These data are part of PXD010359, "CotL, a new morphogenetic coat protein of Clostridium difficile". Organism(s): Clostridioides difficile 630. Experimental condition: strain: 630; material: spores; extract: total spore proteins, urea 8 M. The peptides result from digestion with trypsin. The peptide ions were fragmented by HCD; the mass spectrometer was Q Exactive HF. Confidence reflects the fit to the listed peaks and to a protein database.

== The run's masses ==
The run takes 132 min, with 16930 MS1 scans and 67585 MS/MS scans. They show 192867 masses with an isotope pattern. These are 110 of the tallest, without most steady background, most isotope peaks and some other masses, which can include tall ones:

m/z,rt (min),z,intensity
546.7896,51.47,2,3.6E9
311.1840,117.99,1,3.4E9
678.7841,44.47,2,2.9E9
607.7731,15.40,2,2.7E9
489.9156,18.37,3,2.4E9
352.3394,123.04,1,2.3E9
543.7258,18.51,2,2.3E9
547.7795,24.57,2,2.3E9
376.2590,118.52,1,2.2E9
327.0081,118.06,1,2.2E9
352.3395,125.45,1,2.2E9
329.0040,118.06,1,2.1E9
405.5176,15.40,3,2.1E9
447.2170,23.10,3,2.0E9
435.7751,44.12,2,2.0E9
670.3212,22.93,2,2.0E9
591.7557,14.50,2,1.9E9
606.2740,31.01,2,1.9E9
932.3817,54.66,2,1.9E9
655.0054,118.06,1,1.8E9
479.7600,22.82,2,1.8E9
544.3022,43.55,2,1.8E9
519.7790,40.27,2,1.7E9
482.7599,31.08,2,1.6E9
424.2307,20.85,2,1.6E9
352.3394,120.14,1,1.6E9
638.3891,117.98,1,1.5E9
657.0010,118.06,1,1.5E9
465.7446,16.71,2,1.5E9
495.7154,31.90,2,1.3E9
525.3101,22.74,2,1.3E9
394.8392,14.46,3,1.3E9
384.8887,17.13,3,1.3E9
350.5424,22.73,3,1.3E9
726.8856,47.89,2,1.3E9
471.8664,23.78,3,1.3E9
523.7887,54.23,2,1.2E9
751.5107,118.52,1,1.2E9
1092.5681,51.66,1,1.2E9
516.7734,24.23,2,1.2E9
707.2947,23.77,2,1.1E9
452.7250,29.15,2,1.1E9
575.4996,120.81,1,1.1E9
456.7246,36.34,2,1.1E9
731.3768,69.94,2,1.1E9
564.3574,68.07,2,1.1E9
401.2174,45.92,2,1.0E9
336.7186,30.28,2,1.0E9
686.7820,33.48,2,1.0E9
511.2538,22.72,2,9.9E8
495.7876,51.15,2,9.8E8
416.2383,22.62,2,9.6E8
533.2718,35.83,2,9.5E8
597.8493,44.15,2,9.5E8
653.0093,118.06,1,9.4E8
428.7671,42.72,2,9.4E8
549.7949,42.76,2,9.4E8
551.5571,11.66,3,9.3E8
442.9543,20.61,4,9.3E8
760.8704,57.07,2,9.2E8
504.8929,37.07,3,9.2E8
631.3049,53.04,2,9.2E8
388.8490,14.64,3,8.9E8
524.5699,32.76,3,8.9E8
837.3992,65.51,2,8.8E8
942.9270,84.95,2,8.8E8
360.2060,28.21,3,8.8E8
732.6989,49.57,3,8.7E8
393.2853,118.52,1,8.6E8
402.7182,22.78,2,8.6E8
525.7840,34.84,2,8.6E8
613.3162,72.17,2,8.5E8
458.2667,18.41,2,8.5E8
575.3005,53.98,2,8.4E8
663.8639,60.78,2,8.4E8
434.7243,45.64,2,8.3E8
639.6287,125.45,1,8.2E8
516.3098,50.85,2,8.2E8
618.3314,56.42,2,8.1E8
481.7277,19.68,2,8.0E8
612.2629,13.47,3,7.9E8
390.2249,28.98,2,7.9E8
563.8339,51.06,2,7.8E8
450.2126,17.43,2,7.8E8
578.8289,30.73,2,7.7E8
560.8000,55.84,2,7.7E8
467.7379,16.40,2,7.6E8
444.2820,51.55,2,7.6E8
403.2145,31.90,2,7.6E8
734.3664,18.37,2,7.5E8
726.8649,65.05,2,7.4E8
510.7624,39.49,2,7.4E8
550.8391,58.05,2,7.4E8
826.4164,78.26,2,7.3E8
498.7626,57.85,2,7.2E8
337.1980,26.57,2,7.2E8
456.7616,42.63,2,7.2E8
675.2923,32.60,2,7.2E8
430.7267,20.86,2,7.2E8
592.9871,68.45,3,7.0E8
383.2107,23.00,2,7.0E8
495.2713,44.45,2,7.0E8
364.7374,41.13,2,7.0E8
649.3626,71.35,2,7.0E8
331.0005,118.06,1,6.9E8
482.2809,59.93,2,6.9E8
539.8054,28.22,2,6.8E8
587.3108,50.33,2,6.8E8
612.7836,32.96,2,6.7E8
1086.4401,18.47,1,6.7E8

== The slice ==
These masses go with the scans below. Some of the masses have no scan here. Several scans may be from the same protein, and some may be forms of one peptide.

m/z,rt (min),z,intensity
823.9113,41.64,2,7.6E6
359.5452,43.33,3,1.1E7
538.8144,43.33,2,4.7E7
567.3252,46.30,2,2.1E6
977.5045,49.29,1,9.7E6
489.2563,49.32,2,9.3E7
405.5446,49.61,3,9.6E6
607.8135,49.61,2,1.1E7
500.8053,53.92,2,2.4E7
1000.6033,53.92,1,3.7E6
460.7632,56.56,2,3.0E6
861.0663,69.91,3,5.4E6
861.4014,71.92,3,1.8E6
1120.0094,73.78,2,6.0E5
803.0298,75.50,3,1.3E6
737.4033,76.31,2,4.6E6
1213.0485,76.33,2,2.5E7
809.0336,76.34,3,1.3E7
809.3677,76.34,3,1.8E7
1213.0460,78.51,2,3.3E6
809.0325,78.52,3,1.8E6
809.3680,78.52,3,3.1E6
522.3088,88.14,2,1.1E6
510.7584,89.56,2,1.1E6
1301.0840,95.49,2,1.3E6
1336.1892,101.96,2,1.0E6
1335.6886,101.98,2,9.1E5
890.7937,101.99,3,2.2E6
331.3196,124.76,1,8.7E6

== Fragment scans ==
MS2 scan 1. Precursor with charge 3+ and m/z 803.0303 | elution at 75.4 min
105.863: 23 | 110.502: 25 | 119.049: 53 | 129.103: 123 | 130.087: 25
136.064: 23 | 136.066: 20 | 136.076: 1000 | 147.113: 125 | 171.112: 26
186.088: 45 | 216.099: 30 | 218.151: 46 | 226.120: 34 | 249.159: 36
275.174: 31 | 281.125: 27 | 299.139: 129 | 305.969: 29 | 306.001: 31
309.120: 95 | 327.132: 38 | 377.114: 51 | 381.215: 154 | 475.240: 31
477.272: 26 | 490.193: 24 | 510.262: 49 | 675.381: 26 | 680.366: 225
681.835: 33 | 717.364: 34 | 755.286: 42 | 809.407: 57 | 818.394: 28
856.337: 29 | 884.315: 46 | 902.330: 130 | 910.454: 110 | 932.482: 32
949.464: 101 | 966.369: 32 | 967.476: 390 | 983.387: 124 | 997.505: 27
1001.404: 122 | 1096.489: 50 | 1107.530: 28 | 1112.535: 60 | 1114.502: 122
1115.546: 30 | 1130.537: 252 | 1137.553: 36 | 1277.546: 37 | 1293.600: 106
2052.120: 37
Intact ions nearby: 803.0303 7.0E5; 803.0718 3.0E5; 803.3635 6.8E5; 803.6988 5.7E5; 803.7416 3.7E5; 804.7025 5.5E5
Top candidate: AD(-18.01)GTQC(+57.02)GTEVLYYGTEGLEYAK, probability 75%; alternatively ADGT(-18.01)QC(+57.02)GTEVLYYGTEGLEYAK, probability 10%
Same sequence; the site is what is uncertain.
From: N-acetylmuramoyl-L-alanine amidase (BN1095_330204, A0A031WIX5)
Explained peaks (best match): 129.103 is y1-H2O+ | 130.087 is y1-NH3+ | 136.076 is immonium Y | 147.113 is y1+ | 171.112 is int(GL) | 218.151 is y2+ | 299.139 is a4+ | 309.120 is b4-H2O+ | 327.132 is b4+ | 381.215 is y3+ | 475.240 is y9-H2O++ | 510.262 is y4+ | 680.366 is y6+ | 755.286 is b8-H2O+ | 809.407 is y7+ | 884.315 is b9-H2O+ | 902.330 is b9+ | 910.454 is y8+ | 949.464 is y9-H2O+ | 967.476 is y9+ | 983.387 is b10-H2O+ | 1001.404 is b10+ | 1096.489 is b11-H2O+ | 1112.535 is y10-H2O+ | 1114.502 is b11+ | 1130.537 is y10+ | 1277.546 is b12+ | 1293.600 is y11+

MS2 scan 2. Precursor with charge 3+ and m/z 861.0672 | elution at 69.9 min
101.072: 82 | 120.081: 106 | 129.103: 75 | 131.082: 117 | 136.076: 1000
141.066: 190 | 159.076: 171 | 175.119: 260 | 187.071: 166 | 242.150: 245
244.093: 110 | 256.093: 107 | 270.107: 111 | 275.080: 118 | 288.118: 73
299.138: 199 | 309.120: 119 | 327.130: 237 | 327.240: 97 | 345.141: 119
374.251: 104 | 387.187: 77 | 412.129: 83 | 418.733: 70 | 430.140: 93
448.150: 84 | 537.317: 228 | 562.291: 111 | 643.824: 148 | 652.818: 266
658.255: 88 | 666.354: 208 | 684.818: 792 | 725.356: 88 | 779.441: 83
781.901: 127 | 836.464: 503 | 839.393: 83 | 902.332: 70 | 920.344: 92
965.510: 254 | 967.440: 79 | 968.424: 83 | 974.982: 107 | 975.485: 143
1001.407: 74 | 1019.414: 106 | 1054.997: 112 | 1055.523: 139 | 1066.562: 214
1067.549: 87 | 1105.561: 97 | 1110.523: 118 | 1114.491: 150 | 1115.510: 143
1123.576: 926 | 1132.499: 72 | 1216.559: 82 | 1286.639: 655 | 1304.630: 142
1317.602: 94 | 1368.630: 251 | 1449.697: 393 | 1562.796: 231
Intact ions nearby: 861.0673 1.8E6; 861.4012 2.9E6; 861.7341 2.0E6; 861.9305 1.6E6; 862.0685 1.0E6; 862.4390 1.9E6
Top candidate: ADGTQC(+57.02)GTEVLYYGTEGLEYAKR, probability 99%
From: N-acetylmuramoyl-L-alanine amidase (BN1095_330204, A0A031WIX5)
Explained peaks: 101.072 is immonium Q | 136.076 is immonium Y | 159.076 is a2+ | 175.119 is y1+ | 187.071 is b2+ | 244.093 is b3+ | 270.107 is int(GTE-H2O) | 288.118 is int(GTE) | 327.130 is b4-H2O+ | 345.141 is b4+ | 374.251 is y3+ | 387.187 is int(GTEV) | 418.733 is y7++ | 448.150 is int(C(+57.02)GTE) | 537.317 is y4+ | 562.291 is y10++ | 643.824 is y11++ | 666.354 is y5+ | 725.356 is y12++ | 779.441 is y6+ | 781.901 is y13++ | 836.464 is y7+ | 902.332 is b9-H2O+ | 920.344 is b9+ | 965.510 is y8+ | 974.982 is y17++ | 975.485 is y17++ isotope | 1001.407 is b10-H2O+ | 1019.414 is b10+ | 1054.997 is y18++ | 1066.562 is y9+ | 1105.561 is y10-H2O+ | 1110.523 is y19-NH3++ | 1114.491 is b11-H2O+ | 1123.576 is y10+ | 1132.499 is b11+ | 1286.639 is y11+ | 1449.697 is y12+ | 1562.796 is y13+

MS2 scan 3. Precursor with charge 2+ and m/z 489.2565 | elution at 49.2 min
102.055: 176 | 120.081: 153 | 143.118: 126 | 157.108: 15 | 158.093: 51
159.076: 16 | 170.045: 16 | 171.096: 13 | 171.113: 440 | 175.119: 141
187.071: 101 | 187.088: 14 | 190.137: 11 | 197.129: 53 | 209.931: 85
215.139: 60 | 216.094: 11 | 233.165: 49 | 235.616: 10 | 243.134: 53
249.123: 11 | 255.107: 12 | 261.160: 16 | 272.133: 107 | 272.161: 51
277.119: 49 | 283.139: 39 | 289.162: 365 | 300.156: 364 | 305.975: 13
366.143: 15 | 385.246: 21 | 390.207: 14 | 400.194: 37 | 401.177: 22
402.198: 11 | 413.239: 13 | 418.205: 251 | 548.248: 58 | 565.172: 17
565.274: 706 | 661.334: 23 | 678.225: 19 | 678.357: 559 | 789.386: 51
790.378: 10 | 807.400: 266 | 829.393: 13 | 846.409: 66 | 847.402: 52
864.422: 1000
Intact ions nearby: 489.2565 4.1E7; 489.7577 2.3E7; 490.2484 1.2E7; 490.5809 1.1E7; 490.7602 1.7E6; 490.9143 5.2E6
Top candidate: LGELFENR, probability 99%
From: N-acetylmuramoyl-L-alanine amidase (BN1095_330204, A0A031WIX5)
Explained peaks: 102.055 is immonium E | 120.081 is immonium F | 143.118 is a2+ | 157.108 is y1-H2O+ | 158.093 is y1-NH3+ | 159.076 is int(GE-CO) | 171.113 is b2+ | 175.119 is y1+ | 187.071 is int(GE) | 215.139 is int(EL-CO) | 233.165 is int(LF-CO) | 243.134 is int(EL) | 249.123 is int(FE-CO) | 261.160 is int(LF) | 272.133 is y2-NH3+ | 272.161 is a3+ | 277.119 is int(FE) | 283.139 is y4++ | 289.162 is y2+ | 300.156 is b3+ | 385.246 is a4+ | 400.194 is y3-H2O+ | 401.177 is y3-NH3+ | 413.239 is b4+ | 418.205 is y3+ | 548.248 is y4-NH3+ | 565.274 is y4+ | 661.334 is y5-NH3+ | 678.357 is y5+ | 789.386 is y6-H2O+ | 790.378 is y6-NH3+ | 807.400 is y6+ | 846.409 is y7-H2O+ | 847.402 is y7-NH3+ | 864.422 is y7+

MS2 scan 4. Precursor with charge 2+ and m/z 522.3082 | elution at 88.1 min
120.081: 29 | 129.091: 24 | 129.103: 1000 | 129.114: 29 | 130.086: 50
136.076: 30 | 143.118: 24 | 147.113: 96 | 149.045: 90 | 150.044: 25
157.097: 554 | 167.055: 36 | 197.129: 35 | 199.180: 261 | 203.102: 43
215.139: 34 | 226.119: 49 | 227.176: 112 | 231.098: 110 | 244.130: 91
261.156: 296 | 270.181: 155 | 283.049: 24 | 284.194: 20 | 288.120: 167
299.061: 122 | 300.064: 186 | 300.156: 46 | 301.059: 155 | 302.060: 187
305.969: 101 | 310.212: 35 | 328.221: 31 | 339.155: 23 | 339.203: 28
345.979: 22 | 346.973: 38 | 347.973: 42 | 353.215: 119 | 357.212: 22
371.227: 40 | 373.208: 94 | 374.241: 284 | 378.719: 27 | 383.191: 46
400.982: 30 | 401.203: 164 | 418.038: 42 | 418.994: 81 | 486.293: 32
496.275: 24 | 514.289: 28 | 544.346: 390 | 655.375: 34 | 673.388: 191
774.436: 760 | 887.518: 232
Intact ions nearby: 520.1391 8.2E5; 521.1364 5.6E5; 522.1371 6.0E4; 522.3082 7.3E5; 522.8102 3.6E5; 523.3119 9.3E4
Top candidate: (+43.01)-LITEGILNK, probability 90%
From: N-acetylmuramoyl-L-alanine amidase (BN1095_330204, A0A031WIX5)
Explained peaks: 129.103 is a1+ | 130.086 is y1-NH3+ | 147.113 is y1+ | 157.097 is b1+ | 197.129 is int(IT-H2O) | 199.180 is int(IL-CO) | 203.102 is int(TE-CO) | 215.139 is int(IT) | 227.176 is int(IL) | 231.098 is int(TE) | 244.130 is y2-NH3+ | 261.156 is y2+ | 270.181 is b2+ | 288.120 is int(TEG) | 300.156 is int(EGI) | 353.215 is b3-H2O+ | 357.212 is y3-NH3+ | 371.227 is b3+ | 374.241 is y3+ | 378.719 is y7-H2O++ | 401.203 is int(ITEG) | 544.346 is y5+ | 655.375 is y6-H2O+ | 673.388 is y6+ | 774.436 is y7+ | 887.518 is y8+

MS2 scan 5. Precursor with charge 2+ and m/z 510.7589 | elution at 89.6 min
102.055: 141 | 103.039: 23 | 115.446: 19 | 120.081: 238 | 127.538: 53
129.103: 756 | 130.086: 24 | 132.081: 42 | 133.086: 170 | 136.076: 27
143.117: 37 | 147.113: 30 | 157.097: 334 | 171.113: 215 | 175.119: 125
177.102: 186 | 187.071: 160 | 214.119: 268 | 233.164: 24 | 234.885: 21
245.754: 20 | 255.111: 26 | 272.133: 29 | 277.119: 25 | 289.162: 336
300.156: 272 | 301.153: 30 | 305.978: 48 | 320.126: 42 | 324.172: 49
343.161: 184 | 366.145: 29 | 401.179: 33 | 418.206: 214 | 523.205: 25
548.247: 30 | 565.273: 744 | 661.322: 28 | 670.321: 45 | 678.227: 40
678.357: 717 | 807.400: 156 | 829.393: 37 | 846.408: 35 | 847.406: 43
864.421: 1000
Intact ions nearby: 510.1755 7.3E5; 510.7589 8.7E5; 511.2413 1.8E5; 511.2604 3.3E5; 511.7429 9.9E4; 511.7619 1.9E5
Against scan 3, the neutral mass is about 43.00 Da heavier. Shared peaks include that scan's y1+, y2+, y3+, y4+, y5+, y6+ and y7+. Moved by the same mass: that scan's b2+ to 214.119, b3+ to 343.161.
Top candidate: (+43.01)-LGELFENR, probability 90%
From: N-acetylmuramoyl-L-alanine amidase (BN1095_330204, A0A031WIX5)
Explained peaks: 102.055 is immonium E | 120.081 is immonium F | 129.103 is a1+ | 157.097 is b1+ | 175.119 is y1+ | 187.071 is int(GE) | 214.119 is b2+ | 272.133 is y2-NH3+ | 277.119 is int(FE) | 289.162 is y2+ | 300.156 is int(GEL) | 343.161 is b3+ | 401.179 is y3-NH3+ | 418.206 is y3+ | 548.247 is y4-NH3+ | 565.273 is y4+ | 678.357 is y5+ | 807.400 is y6+ | 864.421 is y7+

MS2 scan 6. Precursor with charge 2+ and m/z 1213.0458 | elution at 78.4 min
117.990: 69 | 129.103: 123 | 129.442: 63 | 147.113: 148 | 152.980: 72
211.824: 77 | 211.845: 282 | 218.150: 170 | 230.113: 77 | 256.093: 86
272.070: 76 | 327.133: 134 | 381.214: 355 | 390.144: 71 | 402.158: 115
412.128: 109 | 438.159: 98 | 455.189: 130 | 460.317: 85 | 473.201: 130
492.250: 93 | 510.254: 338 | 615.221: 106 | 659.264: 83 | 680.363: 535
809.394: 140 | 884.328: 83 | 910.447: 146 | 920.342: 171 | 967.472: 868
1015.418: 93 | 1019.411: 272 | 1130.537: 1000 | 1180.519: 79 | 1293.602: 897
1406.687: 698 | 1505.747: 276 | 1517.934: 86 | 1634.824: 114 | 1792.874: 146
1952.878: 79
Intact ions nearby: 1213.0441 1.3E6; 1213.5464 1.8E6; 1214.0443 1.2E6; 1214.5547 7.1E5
Against scan 2, the neutral mass is about 156.10 Da lighter. Shared peaks include that scan's b9+ and b10+. Shifted by that mass: that scan's y3+ to 218.150 (y2+ here), y4+ to 381.214 (y3+ here), y5+ to 510.254 (y4+ here), y7+ to 680.363 (y6+ here), y8+ to 809.394 (y7+ here).
Top candidate: ADGTQC(+57.02)GTEVLYYGTEGLEYAK, probability 99%
From: N-acetylmuramoyl-L-alanine amidase (BN1095_330204, A0A031WIX5)
Explained peaks: 129.103 is y1-H2O+ | 147.113 is y1+ | 218.150 is y2+ | 230.113 is int(TQ) | 327.133 is b4-H2O+ | 381.214 is y3+ | 390.144 is int(TQC(+57.02)) | 455.189 is b5-H2O+ | 473.201 is b5+ | 492.250 is y4-H2O+ | 510.254 is y4+ | 615.221 is b6-H2O+ | 680.363 is y6+ | 809.394 is y7+ | 910.447 is y8+ | 920.342 is b9+ | 967.472 is y9+ | 1019.411 is b10+ | 1130.537 is y10+ | 1293.602 is y11+ | 1406.687 is y12+ | 1505.747 is y13+ | 1634.824 is y14+ | 1792.874 is y16+ | 1952.878 is y17+

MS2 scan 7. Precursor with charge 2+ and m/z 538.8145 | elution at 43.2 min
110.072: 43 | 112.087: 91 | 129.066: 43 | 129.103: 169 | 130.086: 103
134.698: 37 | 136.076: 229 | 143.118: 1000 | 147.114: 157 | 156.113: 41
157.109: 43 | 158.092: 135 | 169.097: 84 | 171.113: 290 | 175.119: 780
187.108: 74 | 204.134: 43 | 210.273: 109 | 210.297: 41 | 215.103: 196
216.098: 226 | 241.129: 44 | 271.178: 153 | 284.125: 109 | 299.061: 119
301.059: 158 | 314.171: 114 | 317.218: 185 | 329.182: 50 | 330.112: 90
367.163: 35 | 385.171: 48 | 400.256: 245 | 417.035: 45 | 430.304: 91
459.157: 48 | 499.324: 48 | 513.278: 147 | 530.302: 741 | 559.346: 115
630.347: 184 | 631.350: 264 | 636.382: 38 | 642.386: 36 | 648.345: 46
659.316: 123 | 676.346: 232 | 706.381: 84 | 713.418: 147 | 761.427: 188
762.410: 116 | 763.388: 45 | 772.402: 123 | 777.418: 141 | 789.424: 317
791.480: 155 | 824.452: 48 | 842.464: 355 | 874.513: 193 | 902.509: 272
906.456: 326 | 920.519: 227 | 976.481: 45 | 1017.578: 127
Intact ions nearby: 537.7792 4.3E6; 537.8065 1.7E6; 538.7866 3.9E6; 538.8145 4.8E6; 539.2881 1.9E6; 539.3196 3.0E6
Top candidate: RENLYILR, probability 99%
From: N-acetylmuramoyl-L-alanine amidase (BN1095_330204, A0A031WIX5)
Explained peaks: 112.087 is immonium R-NH3 | 136.076 is immonium Y | 157.109 is y1-H2O+ | 158.092 is y1-NH3+ | 175.119 is y1+ | 271.178 is y2-NH3+ | 513.278 is b4+ | 530.302 is parent-NH3++ | 648.345 is a5+ | 659.316 is b5-NH3+ | 676.346 is b5+ | 761.427 is a6+ | 772.402 is b6-NH3+ | 789.424 is b6+ | 791.480 is y6+ | 902.509 is b7+ | 920.519 is y7+
Probably mixed in: TNIIHVPVGK, 2+, precursor 539.32. Ions: 147.114 is y1+ | 204.134 is y2+ | 216.098 is b2+ | 329.182 is b3+ | 400.256 is y4+ | 499.324 is y5+ | 636.382 is y6+ | 874.513 is b8+

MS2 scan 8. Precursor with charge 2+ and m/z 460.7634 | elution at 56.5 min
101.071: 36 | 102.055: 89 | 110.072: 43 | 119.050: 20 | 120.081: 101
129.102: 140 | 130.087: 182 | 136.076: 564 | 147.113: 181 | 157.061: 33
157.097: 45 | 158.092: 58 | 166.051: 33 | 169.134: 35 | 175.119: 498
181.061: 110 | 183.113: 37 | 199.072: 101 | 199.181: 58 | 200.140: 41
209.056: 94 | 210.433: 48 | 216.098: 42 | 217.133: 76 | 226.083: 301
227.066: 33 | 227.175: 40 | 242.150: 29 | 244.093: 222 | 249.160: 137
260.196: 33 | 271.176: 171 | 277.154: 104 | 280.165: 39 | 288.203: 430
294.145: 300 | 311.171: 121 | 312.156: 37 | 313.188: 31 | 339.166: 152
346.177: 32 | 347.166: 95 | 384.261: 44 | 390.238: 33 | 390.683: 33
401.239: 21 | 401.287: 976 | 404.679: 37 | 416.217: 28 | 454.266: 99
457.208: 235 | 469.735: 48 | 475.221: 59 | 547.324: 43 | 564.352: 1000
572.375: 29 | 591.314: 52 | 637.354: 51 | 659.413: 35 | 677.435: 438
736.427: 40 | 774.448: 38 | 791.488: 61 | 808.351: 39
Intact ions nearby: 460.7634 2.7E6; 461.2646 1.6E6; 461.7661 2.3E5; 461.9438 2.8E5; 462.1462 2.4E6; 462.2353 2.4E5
Top candidate: ENLYILR, probability 99%
From: N-acetylmuramoyl-L-alanine amidase (BN1095_330204, A0A031WIX5)
Explained peaks: 102.055 is a1+ | 136.076 is immonium Y | 158.092 is y1-NH3+ | 175.119 is y1+ | 199.181 is int(IL-CO) | 216.098 is a2+ | 226.083 is b2-H2O+ | 227.066 is b2-NH3+ | 227.175 is int(IL) | 244.093 is b2+ | 249.160 is int(LY-CO) | 271.176 is y2-NH3+ | 277.154 is int(LY) | 288.203 is y2+ | 339.166 is b3-H2O+ | 384.261 is y3-NH3+ | 390.238 is int(LYI) | 401.287 is y3+ | 547.324 is y4-NH3+ | 564.352 is y4+ | 677.435 is y5+ | 774.448 is y6-NH3+

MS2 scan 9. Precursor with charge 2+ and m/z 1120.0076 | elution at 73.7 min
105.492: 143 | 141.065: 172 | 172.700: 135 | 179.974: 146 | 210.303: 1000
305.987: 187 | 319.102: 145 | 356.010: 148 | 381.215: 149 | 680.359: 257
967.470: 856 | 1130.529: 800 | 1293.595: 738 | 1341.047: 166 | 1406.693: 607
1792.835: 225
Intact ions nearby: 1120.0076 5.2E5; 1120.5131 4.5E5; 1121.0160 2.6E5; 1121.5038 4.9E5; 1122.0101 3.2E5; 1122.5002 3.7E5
Relative to scan 6, the neutral mass is about 186.08 Da lighter. The peaks in common include that scan's y3+, y6+, y9+, y10+, y11+, y12+ and y16+.
Top candidate: GTQC(+57.02)GTEVLYYGTEGLEYAK, probability 90%
From: N-acetylmuramoyl-L-alanine amidase (BN1095_330204, A0A031WIX5)
Explained peaks: 141.065 is b2-H2O+ | 381.215 is y3+ | 680.359 is y6+ | 967.470 is y9+ | 1130.529 is y10+ | 1293.595 is y11+ | 1406.693 is y12+ | 1792.835 is y16+

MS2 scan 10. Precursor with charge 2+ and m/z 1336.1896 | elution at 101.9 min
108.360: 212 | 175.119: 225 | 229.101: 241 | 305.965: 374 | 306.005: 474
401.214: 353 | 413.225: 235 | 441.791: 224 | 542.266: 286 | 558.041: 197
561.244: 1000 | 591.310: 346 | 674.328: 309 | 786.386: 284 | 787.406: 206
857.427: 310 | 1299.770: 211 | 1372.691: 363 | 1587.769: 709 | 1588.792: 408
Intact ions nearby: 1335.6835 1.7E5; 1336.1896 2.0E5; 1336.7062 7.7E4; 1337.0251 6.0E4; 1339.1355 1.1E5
Top candidate: LAPMLAEMLISQGNTVDVIIC(+57.02)PER at M+1, probability 90%
From: N-acetylmuramoyl-L-alanine amidase (BN1095_330204, A0A031WIX5)
Explained peaks: 175.119 is y1+ | 229.101 is int(PM) | 401.214 is y3+ | 413.225 is b4+ | 542.266 is int(PMLAE) | 561.244 is y4+ | 674.328 is y5+ | 787.406 is y6+ | 857.427 is b8+ | 1372.691 is y12+ | 1587.769 is y14+

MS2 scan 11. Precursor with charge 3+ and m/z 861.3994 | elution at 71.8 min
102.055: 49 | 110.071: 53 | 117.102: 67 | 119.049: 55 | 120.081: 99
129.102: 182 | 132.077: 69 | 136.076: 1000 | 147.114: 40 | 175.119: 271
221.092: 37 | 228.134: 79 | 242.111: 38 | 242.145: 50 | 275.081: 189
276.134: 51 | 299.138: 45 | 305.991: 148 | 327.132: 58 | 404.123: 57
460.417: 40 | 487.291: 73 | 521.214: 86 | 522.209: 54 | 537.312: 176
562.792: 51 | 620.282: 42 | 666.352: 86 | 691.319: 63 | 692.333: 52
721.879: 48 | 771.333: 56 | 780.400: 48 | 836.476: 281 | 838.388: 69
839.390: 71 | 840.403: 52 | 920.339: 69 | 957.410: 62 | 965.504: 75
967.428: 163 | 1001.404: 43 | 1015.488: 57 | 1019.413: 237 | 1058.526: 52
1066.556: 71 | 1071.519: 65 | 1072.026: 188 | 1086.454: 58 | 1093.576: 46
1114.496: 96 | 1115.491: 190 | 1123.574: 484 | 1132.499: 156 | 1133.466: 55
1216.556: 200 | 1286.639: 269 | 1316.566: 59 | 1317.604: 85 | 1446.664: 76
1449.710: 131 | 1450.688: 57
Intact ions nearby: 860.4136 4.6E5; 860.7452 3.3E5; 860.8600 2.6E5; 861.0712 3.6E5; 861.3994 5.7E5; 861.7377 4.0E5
Top candidate: ADGTQC(+57.02)GTEVLYYGTEGLEYAKR at M+1, probability 99%
From: N-acetylmuramoyl-L-alanine amidase (BN1095_330204, A0A031WIX5)
Explained peaks: 102.055 is immonium E | 136.076 is immonium Y | 175.119 is y1+ | 221.092 is int(YG) | 327.132 is b4-H2O+ | 537.312 is y4+ | 666.352 is y5+ | 836.476 is y7+ | 920.339 is b9+ | 965.504 is y8+ | 1001.404 is b10-H2O+ | 1019.413 is b10+ | 1066.556 is y9+ | 1114.496 is b11-H2O+ | 1115.491 is b11-H2O+ isotope | 1123.574 is y10+ | 1132.499 is b11+ | 1286.639 is y11+ | 1449.710 is y12+

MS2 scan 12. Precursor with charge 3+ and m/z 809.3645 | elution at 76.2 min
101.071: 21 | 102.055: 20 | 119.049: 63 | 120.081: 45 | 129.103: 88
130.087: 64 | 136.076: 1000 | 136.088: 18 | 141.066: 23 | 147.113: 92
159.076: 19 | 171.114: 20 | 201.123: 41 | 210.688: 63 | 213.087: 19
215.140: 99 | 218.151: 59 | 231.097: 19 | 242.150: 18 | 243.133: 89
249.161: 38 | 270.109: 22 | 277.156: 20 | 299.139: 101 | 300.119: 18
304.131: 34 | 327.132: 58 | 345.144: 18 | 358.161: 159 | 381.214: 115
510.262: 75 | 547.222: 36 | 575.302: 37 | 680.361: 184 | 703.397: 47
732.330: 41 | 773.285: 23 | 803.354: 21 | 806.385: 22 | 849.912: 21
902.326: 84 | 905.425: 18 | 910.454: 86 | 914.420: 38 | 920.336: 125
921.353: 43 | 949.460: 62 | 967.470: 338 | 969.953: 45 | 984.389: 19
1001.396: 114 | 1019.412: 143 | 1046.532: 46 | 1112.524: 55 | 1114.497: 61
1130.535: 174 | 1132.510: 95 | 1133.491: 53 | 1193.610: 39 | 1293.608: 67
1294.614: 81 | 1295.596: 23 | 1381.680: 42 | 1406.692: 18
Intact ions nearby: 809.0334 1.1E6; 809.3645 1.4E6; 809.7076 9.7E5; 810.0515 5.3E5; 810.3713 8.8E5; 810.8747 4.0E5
Top candidate: ADGTQC(+57.02)GTEVLYYGTEGLEYAK at M+1, probability 99%
From: N-acetylmuramoyl-L-alanine amidase (BN1095_330204, A0A031WIX5)
Explained peaks: 101.071 is immonium Q | 102.055 is immonium E | 129.103 is y1-H2O+ | 130.087 is y1-NH3+ | 136.076 is immonium Y | 147.113 is y1+ | 159.076 is a2+ | 171.114 is int(GL) | 201.123 is y2-NH3+ | 213.087 is int(TE-H2O) | 215.140 is int(LE-CO) | 218.151 is y2+ | 231.097 is int(TE) | 243.133 is int(LE) | 249.161 is int(LY-CO) | 277.156 is int(LY) | 327.132 is b4-H2O+ | 345.144 is b4+ | 381.214 is y3+ | 510.262 is y4+ | 680.361 is y6+ | 773.285 is b8-H2O+ | 803.354 is parent-NH3+++ | 902.326 is b9-H2O+ | 910.454 is y8+ | 920.336 is b9+ | 949.460 is y9-H2O+ | 967.470 is y9+ | 1001.396 is b10-H2O+ | 1019.412 is b10+ | 1112.524 is y10-H2O+ | 1114.497 is b11-H2O+ | 1130.535 is y10+ | 1132.510 is b11+ | 1293.608 is y11+ | 1294.614 is y11+ isotope | 1406.692 is y12+

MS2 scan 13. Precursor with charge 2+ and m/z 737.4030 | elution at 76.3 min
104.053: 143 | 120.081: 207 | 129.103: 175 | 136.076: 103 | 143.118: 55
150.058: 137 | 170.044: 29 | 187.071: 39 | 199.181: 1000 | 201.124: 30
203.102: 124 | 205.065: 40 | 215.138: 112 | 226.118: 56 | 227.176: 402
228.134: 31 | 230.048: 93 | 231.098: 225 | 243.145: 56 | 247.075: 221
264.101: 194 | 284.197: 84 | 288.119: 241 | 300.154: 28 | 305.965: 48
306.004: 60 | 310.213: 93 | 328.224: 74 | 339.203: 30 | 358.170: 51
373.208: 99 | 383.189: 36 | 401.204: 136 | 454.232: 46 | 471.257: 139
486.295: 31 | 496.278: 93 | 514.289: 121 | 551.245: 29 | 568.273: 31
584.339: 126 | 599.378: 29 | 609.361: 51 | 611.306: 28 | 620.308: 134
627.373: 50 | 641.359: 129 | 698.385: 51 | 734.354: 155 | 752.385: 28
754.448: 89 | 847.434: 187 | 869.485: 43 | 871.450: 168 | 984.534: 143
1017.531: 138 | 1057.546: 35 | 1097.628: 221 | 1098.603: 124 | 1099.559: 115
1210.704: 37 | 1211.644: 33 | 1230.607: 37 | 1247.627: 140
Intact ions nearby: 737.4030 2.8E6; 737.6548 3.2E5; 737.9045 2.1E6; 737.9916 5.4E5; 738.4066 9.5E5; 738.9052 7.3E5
Top candidate: LITEGILNKDINM, probability 99%
From: N-acetylmuramoyl-L-alanine amidase (BN1095_330204, A0A031WIX5)
Explained peaks: 104.053 is immonium M | 150.058 is y1+ | 187.071 is int(EG) | 199.181 is a2+ | 203.102 is int(TE-CO) | 215.138 is int(IT) | 227.176 is b2+ | 228.134 is int(LN) | 231.098 is int(TE) | 243.145 is int(NK) | 247.075 is y2-NH3+ | 264.101 is y2+ | 284.197 is int(GIL) | 288.119 is int(TEG) | 300.154 is int(EGI) | 310.213 is b3-H2O+ | 328.224 is b3+ | 358.170 is int(NKD) | 401.204 is int(ITEG) | 471.257 is int(LNKD) | 486.295 is a5+ | 496.278 is b5-H2O+ | 514.289 is b5+ | 599.378 is a6+ | 609.361 is b6-H2O+ | 620.308 is y5+ | 627.373 is b6+ | 734.354 is y6+ | 847.434 is y7+ | 1017.531 is y9+ | 1097.628 is b10+ | 1210.704 is b11+ | 1230.607 is y11-NH3+ | 1247.627 is y11+

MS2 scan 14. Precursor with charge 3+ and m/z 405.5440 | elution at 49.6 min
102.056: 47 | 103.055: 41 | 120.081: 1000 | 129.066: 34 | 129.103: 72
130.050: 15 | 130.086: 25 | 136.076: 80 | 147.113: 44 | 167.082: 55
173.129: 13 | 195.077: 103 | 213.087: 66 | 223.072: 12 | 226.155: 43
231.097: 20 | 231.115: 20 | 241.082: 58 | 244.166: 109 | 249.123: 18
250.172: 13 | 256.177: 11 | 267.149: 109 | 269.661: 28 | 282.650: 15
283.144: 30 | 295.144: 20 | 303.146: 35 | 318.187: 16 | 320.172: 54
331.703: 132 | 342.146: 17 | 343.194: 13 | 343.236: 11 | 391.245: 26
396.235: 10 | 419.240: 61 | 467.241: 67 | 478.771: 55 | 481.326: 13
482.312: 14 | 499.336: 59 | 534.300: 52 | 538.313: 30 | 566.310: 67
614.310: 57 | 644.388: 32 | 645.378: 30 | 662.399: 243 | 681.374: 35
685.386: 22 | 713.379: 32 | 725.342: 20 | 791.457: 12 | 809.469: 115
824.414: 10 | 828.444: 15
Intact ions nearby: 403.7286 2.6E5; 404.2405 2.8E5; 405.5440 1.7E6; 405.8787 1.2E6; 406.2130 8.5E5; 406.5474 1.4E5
Top candidate: EEFFYRVPK, probability 99%
From: N-acetylmuramoyl-L-alanine amidase (BN1095_330204, A0A031WIX5)
Explained peaks: 102.056 is a1+ | 120.081 is immonium F | 129.103 is y1-H2O+ | 130.086 is y1-NH3+ | 136.076 is immonium Y | 147.113 is y1+ | 226.155 is y2-H2O+ | 231.097 is a2+ | 241.082 is b2-H2O+ | 244.166 is y2+ | 250.172 is y4++ | 256.177 is int(RV) | 267.149 is int(FF-CO) | 295.144 is int(FF) | 320.172 is int(YR) | 331.703 is y5++ | 343.236 is y3+ | 419.240 is int(YRV) | 467.241 is int(FYR) | 478.771 is y7++ | 481.326 is y4-H2O+ | 482.312 is y4-NH3+ | 499.336 is y4+ | 566.310 is int(FYRV) | 614.310 is int(FFYR) | 645.378 is y5-NH3+ | 662.399 is y5+ | 809.469 is y6+

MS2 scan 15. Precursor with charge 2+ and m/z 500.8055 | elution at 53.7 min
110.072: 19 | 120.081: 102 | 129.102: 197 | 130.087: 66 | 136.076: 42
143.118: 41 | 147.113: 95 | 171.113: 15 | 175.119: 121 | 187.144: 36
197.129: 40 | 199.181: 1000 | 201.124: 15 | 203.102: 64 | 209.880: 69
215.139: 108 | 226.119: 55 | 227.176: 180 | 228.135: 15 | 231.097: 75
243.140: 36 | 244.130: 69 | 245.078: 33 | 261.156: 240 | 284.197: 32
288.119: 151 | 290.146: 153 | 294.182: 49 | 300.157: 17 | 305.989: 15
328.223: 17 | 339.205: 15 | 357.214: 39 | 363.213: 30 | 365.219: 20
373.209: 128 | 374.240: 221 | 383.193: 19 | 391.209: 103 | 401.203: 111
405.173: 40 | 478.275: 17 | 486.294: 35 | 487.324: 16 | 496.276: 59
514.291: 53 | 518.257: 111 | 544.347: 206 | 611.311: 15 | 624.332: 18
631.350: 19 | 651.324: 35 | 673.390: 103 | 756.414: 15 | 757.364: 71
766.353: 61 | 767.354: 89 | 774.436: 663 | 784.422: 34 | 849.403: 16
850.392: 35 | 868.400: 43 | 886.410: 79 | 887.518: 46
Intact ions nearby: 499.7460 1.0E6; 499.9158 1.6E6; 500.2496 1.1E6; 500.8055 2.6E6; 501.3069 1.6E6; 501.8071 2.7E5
Compared with scan 4, the neutral mass is about 43.01 Da lighter. The peaks in common include scan 4's y1+, y2+, y3+, y5+, y6+, y7+ and y8+. Moved by the same mass: that scan's b2+ to 227.176, b3+ to 328.223.
Top candidate: LITEGILNK, probability 99%
From: N-acetylmuramoyl-L-alanine amidase (BN1095_330204, A0A031WIX5)
Explained peaks: 129.102 is y1-H2O+ | 130.087 is y1-NH3+ | 143.118 is int(GI-CO) | 147.113 is y1+ | 171.113 is int(GI) | 187.144 is int(IT-CO) | 197.129 is int(IT-H2O) | 199.181 is a2+ | 203.102 is int(TE-CO) | 215.139 is int(IT) | 227.176 is b2+ | 228.135 is int(LN) | 231.097 is int(TE) | 244.130 is y2-NH3+ | 261.156 is y2+ | 284.197 is int(GIL) | 288.119 is int(TEG) | 300.157 is int(EGI) | 328.223 is b3+ | 357.214 is y3-NH3+ | 374.240 is y3+ | 401.203 is int(ITEG) | 486.294 is a5+ | 487.324 is y4+ | 496.276 is b5-H2O+ | 514.291 is b5+ | 544.347 is y5+ | 673.390 is y6+ | 774.436 is y7+ | 887.518 is y8+

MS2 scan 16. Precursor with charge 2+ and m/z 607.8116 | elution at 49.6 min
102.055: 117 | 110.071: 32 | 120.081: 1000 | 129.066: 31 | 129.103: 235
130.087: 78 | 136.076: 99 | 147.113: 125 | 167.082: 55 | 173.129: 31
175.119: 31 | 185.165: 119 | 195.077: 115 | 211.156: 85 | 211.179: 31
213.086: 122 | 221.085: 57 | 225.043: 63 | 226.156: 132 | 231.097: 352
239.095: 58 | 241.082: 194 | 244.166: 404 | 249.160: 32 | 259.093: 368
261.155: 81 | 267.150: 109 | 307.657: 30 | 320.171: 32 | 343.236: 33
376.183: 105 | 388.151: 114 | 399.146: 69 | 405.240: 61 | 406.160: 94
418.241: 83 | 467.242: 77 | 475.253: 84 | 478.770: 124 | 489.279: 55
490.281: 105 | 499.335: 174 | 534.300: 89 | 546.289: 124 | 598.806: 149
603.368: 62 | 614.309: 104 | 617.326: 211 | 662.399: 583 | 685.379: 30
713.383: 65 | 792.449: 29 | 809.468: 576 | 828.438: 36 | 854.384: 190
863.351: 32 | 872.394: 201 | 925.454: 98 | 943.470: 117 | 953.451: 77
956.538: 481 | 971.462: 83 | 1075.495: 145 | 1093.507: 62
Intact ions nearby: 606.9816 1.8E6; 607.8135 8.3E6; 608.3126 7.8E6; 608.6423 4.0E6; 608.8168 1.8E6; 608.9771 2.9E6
Same neutral mass as scan 14, at another charge and at about the same time. The peaks in common include scan 14's y1+, y2+, y3+, y4+, y5+, y6+ and y7++.
Top candidate: EEFFYRVPK, probability 99%
From: N-acetylmuramoyl-L-alanine amidase (BN1095_330204, A0A031WIX5)
Explained peaks: 102.055 is a1+ | 120.081 is immonium F | 129.103 is y1-H2O+ | 130.087 is y1-NH3+ | 136.076 is immonium Y | 147.113 is y1+ | 226.156 is y2-H2O+ | 231.097 is a2+ | 241.082 is b2-H2O+ | 244.166 is y2+ | 259.093 is b2+ | 320.171 is int(YR) | 343.236 is y3+ | 388.151 is b3-H2O+ | 405.240 is y6++ | 406.160 is b3+ | 467.242 is int(FYR) | 478.770 is y7++ | 499.335 is y4+ | 598.806 is parent-H2O++ | 614.309 is int(FFYR) | 662.399 is y5+ | 809.468 is y6+ | 854.384 is b6-H2O+ | 872.394 is b6+ | 943.470 is a7+ | 953.451 is b7-H2O+ | 956.538 is y7+ | 971.462 is b7+

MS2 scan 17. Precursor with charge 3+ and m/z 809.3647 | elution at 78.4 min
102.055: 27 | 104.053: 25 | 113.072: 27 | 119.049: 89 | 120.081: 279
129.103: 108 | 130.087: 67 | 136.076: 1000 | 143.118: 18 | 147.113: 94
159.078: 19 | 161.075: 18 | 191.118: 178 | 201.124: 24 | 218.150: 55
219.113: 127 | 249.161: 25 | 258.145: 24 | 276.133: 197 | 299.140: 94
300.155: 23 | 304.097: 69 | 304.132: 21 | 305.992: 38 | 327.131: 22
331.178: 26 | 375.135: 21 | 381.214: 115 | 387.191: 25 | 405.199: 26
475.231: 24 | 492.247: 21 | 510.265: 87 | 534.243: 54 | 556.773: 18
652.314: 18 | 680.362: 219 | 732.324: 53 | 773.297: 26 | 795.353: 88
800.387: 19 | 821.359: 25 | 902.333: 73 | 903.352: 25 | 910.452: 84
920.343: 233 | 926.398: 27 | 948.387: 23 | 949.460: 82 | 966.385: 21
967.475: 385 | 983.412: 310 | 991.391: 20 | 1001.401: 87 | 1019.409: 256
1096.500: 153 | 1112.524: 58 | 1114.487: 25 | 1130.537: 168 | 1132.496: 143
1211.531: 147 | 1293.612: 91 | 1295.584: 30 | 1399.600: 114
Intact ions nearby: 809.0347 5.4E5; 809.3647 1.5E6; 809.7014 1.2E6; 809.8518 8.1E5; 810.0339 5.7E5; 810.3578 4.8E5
Top candidate: ADGTQC(+57.02)GTEVLYYGTEGLEYAK at M+1, probability 99%
From: N-acetylmuramoyl-L-alanine amidase (BN1095_330204, A0A031WIX5)
Explained peaks: 102.055 is immonium E | 129.103 is y1-H2O+ | 130.087 is y1-NH3+ | 136.076 is immonium Y | 147.113 is y1+ | 159.078 is a2+ | 201.124 is y2-NH3+ | 218.150 is y2+ | 300.155 is int(EGL) | 327.131 is b4-H2O+ | 381.214 is y3+ | 387.191 is int(GTEV) | 475.231 is y9-H2O++ | 492.247 is y4-H2O+ | 556.773 is y10-H2O++ | 680.362 is y6+ | 773.297 is b8-H2O+ | 902.333 is b9-H2O+ | 910.452 is y8+ | 920.343 is b9+ | 949.460 is y9-H2O+ | 967.475 is y9+ | 1001.401 is b10-H2O+ | 1019.409 is b10+ | 1112.524 is y10-H2O+ | 1114.487 is b11-H2O+ | 1130.537 is y10+ | 1132.496 is b11+ | 1293.612 is y11+

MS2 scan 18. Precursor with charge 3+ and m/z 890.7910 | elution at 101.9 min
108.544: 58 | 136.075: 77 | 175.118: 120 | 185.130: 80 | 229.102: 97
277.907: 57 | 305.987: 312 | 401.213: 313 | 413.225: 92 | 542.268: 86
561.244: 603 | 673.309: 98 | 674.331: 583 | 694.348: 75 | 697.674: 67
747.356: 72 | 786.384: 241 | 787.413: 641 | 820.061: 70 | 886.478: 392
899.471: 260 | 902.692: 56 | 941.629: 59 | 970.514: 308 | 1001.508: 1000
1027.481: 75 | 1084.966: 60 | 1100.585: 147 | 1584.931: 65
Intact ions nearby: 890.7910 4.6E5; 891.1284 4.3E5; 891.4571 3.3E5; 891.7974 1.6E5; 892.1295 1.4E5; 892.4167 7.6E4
Top candidate: LAPMLAEMLISQGNTVDVIIC(+57.02)PER, probability 90%
From: N-acetylmuramoyl-L-alanine amidase (BN1095_330204, A0A031WIX5)
Explained peaks: 175.118 is y1+ | 185.130 is b2+ | 229.102 is int(PM) | 401.213 is y3+ | 413.225 is b4+ | 542.268 is int(PMLAE) | 561.244 is y4+ | 673.309 is int(PMLAEM) | 674.331 is y5+ | 787.413 is y6+ | 886.478 is y7+ | 970.514 is b9+ | 1001.508 is y8+ | 1100.585 is y9+

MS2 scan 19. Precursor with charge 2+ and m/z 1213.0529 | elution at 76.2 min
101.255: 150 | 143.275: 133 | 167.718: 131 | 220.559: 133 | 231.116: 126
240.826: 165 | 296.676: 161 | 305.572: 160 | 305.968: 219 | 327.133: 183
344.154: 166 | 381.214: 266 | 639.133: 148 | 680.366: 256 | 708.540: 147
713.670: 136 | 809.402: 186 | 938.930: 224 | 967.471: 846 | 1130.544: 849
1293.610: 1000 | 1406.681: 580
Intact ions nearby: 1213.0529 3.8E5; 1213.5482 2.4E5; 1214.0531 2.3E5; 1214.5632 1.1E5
Same precursor as scan 6, but 2 min earlier. Recurring here: that scan's y3+, y6+, y7+, y9+, y10+, y11+ and y12+.
Top candidate: ADGTQC(+57.02)GTEVLYYGTEGLEYAK, probability 90%
From: N-acetylmuramoyl-L-alanine amidase (BN1095_330204, A0A031WIX5)
Explained peaks: 327.133 is b4-H2O+ | 381.214 is y3+ | 680.366 is y6+ | 809.402 is y7+ | 967.471 is y9+ | 1130.544 is y10+ | 1293.610 is y11+ | 1406.681 is y12+

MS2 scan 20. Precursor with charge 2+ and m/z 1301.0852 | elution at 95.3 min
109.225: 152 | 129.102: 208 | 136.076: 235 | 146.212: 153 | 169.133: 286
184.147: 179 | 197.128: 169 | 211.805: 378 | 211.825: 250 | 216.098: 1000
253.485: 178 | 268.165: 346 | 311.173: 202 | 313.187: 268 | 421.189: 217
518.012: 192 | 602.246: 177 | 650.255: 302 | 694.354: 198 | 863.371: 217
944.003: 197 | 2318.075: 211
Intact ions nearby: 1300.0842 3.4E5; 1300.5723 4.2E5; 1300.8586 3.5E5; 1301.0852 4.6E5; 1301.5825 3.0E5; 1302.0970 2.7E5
Top candidate: NTNPVAIQIESFFC(+57.02)DNVNDC(+57.02)NK at M+2, probability 60%
From: N-acetylmuramoyl-L-alanine amidase (BN1095_330204, A0A031WIX5), if the peptide is right
Explained peaks: 129.102 is y1-H2O+ | 216.098 is b2+ | 268.165 is int(PVA) | 311.173 is int(NPV) | 313.187 is int(AIQ) | 421.189 is y3+ | 650.255 is y5+ | 863.371 is y7+

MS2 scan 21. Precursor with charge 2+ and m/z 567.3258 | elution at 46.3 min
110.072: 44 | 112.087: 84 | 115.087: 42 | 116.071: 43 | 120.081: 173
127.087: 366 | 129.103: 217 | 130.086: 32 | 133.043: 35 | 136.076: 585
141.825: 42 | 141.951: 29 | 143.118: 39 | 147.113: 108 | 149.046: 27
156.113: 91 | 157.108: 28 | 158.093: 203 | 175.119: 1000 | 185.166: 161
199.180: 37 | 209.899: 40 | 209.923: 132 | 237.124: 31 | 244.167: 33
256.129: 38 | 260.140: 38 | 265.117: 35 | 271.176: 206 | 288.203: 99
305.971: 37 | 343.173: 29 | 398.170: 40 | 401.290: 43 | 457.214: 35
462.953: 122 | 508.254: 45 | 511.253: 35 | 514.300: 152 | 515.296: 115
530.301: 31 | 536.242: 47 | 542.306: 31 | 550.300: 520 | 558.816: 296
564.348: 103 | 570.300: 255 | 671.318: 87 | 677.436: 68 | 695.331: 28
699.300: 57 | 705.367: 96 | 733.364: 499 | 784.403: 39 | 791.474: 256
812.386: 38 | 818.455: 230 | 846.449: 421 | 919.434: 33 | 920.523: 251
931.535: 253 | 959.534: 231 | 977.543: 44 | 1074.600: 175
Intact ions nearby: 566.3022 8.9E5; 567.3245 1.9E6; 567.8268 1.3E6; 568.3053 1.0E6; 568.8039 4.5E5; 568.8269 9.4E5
Top candidate: RE(+57.02)NLYILR, probability 40%; alternatively (+57.02)-RENLYILR, probability 35%
Same sequence; the site is what is uncertain.
From: N-acetylmuramoyl-L-alanine amidase (BN1095_330204, A0A031WIX5), if the peptide is right
Explained peaks (best match): 112.087 is immonium R-NH3 | 136.076 is immonium Y | 157.108 is y1-H2O+ | 158.093 is y1-NH3+ | 175.119 is y1+ | 271.176 is y2-NH3+ | 288.203 is y2+ | 343.173 is b2+ | 401.290 is y3+ | 457.214 is b3+ | 542.306 is a4+ | 558.816 is parent-NH3++ | 564.348 is y4+ | 570.300 is b4+ | 677.436 is y5+ | 705.367 is a5+ | 733.364 is b5+ | 791.474 is y6+ | 818.455 is a6+ | 846.449 is b6+ | 931.535 is a7+ | 959.534 is b7+ | 977.543 is y7+

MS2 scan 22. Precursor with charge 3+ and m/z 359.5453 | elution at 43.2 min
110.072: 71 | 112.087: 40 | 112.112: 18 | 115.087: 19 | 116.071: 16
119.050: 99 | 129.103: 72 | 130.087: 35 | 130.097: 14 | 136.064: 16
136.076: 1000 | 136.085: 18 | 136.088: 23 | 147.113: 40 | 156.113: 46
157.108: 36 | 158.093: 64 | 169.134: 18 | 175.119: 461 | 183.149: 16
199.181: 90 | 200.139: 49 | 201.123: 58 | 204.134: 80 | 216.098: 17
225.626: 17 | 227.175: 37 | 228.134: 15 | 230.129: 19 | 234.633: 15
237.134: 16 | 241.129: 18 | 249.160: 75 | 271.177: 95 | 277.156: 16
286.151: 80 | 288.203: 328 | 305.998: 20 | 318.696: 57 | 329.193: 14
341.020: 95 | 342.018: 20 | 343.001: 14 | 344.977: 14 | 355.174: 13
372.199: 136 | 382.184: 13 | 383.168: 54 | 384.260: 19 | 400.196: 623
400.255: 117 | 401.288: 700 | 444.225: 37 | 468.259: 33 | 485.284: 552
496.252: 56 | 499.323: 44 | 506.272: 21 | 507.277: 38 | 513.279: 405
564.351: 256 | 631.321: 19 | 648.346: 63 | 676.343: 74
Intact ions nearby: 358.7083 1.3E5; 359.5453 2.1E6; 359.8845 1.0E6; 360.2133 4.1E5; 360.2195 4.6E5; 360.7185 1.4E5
Same neutral mass as scan 7, at another charge and at about the same time. Recurring here: scan 7's b4+, b5+ and y1+.
Top candidate: RENLYILR, probability 99%
From: N-acetylmuramoyl-L-alanine amidase (BN1095_330204, A0A031WIX5)
Explained peaks: 112.087 is immonium R-NH3 | 136.076 is immonium Y | 157.108 is y1-H2O+ | 158.093 is y1-NH3+ | 175.119 is y1+ | 199.181 is int(IL-CO) | 200.139 is int(NL-CO) | 227.175 is int(IL) | 228.134 is int(NL) | 249.160 is int(LY-CO) | 271.177 is y2-NH3+ | 277.156 is int(LY) | 286.151 is b2+ | 288.203 is y2+ | 372.199 is a3+ | 382.184 is b3-H2O+ | 383.168 is b3-NH3+ | 384.260 is y3-NH3+ | 400.196 is b3+ | 401.288 is y3+ | 485.284 is a4+ | 496.252 is b4-NH3+ | 513.279 is b4+ | 564.351 is y4+ | 648.346 is a5+ | 676.343 is b5+

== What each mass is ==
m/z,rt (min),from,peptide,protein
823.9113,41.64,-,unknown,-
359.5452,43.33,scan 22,RENLYILR,N-acetylmuramoyl-L-alanine amidase (A0A031WIX5)
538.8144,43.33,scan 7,RENLYILR,N-acetylmuramoyl-L-alanine amidase (A0A031WIX5)
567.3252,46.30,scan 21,RE(+57.02)NLYILR (only a guess),"N-acetylmuramoyl-L-alanine amidase (A0A031WIX5), if the peptide is right"
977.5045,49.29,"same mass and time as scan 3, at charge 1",LGELFENR,N-acetylmuramoyl-L-alanine amidase (A0A031WIX5)
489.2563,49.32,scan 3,LGELFENR,N-acetylmuramoyl-L-alanine amidase (A0A031WIX5)
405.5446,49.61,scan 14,EEFFYRVPK,N-acetylmuramoyl-L-alanine amidase (A0A031WIX5)
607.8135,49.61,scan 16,EEFFYRVPK,N-acetylmuramoyl-L-alanine amidase (A0A031WIX5)
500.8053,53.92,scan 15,LITEGILNK,N-acetylmuramoyl-L-alanine amidase (A0A031WIX5)
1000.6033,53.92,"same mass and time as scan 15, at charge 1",LITEGILNK,N-acetylmuramoyl-L-alanine amidase (A0A031WIX5)
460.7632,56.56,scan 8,ENLYILR,N-acetylmuramoyl-L-alanine amidase (A0A031WIX5)
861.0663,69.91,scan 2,ADGTQC(+57.02)GTEVLYYGTEGLEYAKR,N-acetylmuramoyl-L-alanine amidase (A0A031WIX5)
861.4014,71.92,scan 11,ADGTQC(+57.02)GTEVLYYGTEGLEYAKR at M+1,N-acetylmuramoyl-L-alanine amidase (A0A031WIX5)
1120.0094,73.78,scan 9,GTQC(+57.02)GTEVLYYGTEGLEYAK,N-acetylmuramoyl-L-alanine amidase (A0A031WIX5)
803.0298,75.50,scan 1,AD(-18.01)GTQC(+57.02)GTEVLYYGTEGLEYAK (site uncertain),N-acetylmuramoyl-L-alanine amidase (A0A031WIX5)
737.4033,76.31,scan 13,LITEGILNKDINM,N-acetylmuramoyl-L-alanine amidase (A0A031WIX5)
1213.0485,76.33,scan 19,ADGTQC(+57.02)GTEVLYYGTEGLEYAK,N-acetylmuramoyl-L-alanine amidase (A0A031WIX5)
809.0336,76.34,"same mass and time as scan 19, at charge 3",ADGTQC(+57.02)GTEVLYYGTEGLEYAK,N-acetylmuramoyl-L-alanine amidase (A0A031WIX5)
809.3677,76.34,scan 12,ADGTQC(+57.02)GTEVLYYGTEGLEYAK at M+1,N-acetylmuramoyl-L-alanine amidase (A0A031WIX5)
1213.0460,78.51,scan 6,ADGTQC(+57.02)GTEVLYYGTEGLEYAK,N-acetylmuramoyl-L-alanine amidase (A0A031WIX5)
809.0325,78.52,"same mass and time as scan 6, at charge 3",ADGTQC(+57.02)GTEVLYYGTEGLEYAK,N-acetylmuramoyl-L-alanine amidase (A0A031WIX5)
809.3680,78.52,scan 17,ADGTQC(+57.02)GTEVLYYGTEGLEYAK at M+1,N-acetylmuramoyl-L-alanine amidase (A0A031WIX5)
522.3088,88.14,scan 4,(+43.01)-LITEGILNK,N-acetylmuramoyl-L-alanine amidase (A0A031WIX5)
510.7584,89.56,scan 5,(+43.01)-LGELFENR,N-acetylmuramoyl-L-alanine amidase (A0A031WIX5)
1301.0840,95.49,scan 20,NTNPVAIQIESFFC(+57.02)DNVNDC(+57.02)NK at M+2 (uncertain),"N-acetylmuramoyl-L-alanine amidase (A0A031WIX5), if the peptide is right"
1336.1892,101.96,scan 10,LAPMLAEMLISQGNTVDVIIC(+57.02)PER at M+1,N-acetylmuramoyl-L-alanine amidase (A0A031WIX5)
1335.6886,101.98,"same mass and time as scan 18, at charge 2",LAPMLAEMLISQGNTVDVIIC(+57.02)PER,N-acetylmuramoyl-L-alanine amidase (A0A031WIX5)
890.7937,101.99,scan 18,LAPMLAEMLISQGNTVDVIIC(+57.02)PER,N-acetylmuramoyl-L-alanine amidase (A0A031WIX5)
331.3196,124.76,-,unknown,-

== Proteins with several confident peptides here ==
- Scans 1, 2, 3, 4, 5, 6, 7, 8, 9, 10, 11, 12, 13, 14, 15, 16, 17, 18, 19 and 22: 10 peptides of N-acetylmuramoyl-L-alanine amidase (BN1095_330204, A0A031WIX5). These scans cover residues 33-56, 63-71, 88-110, 115-122, 127-134 and 168-180 of its 180 residues. Scans 20 and 21 may belong here too.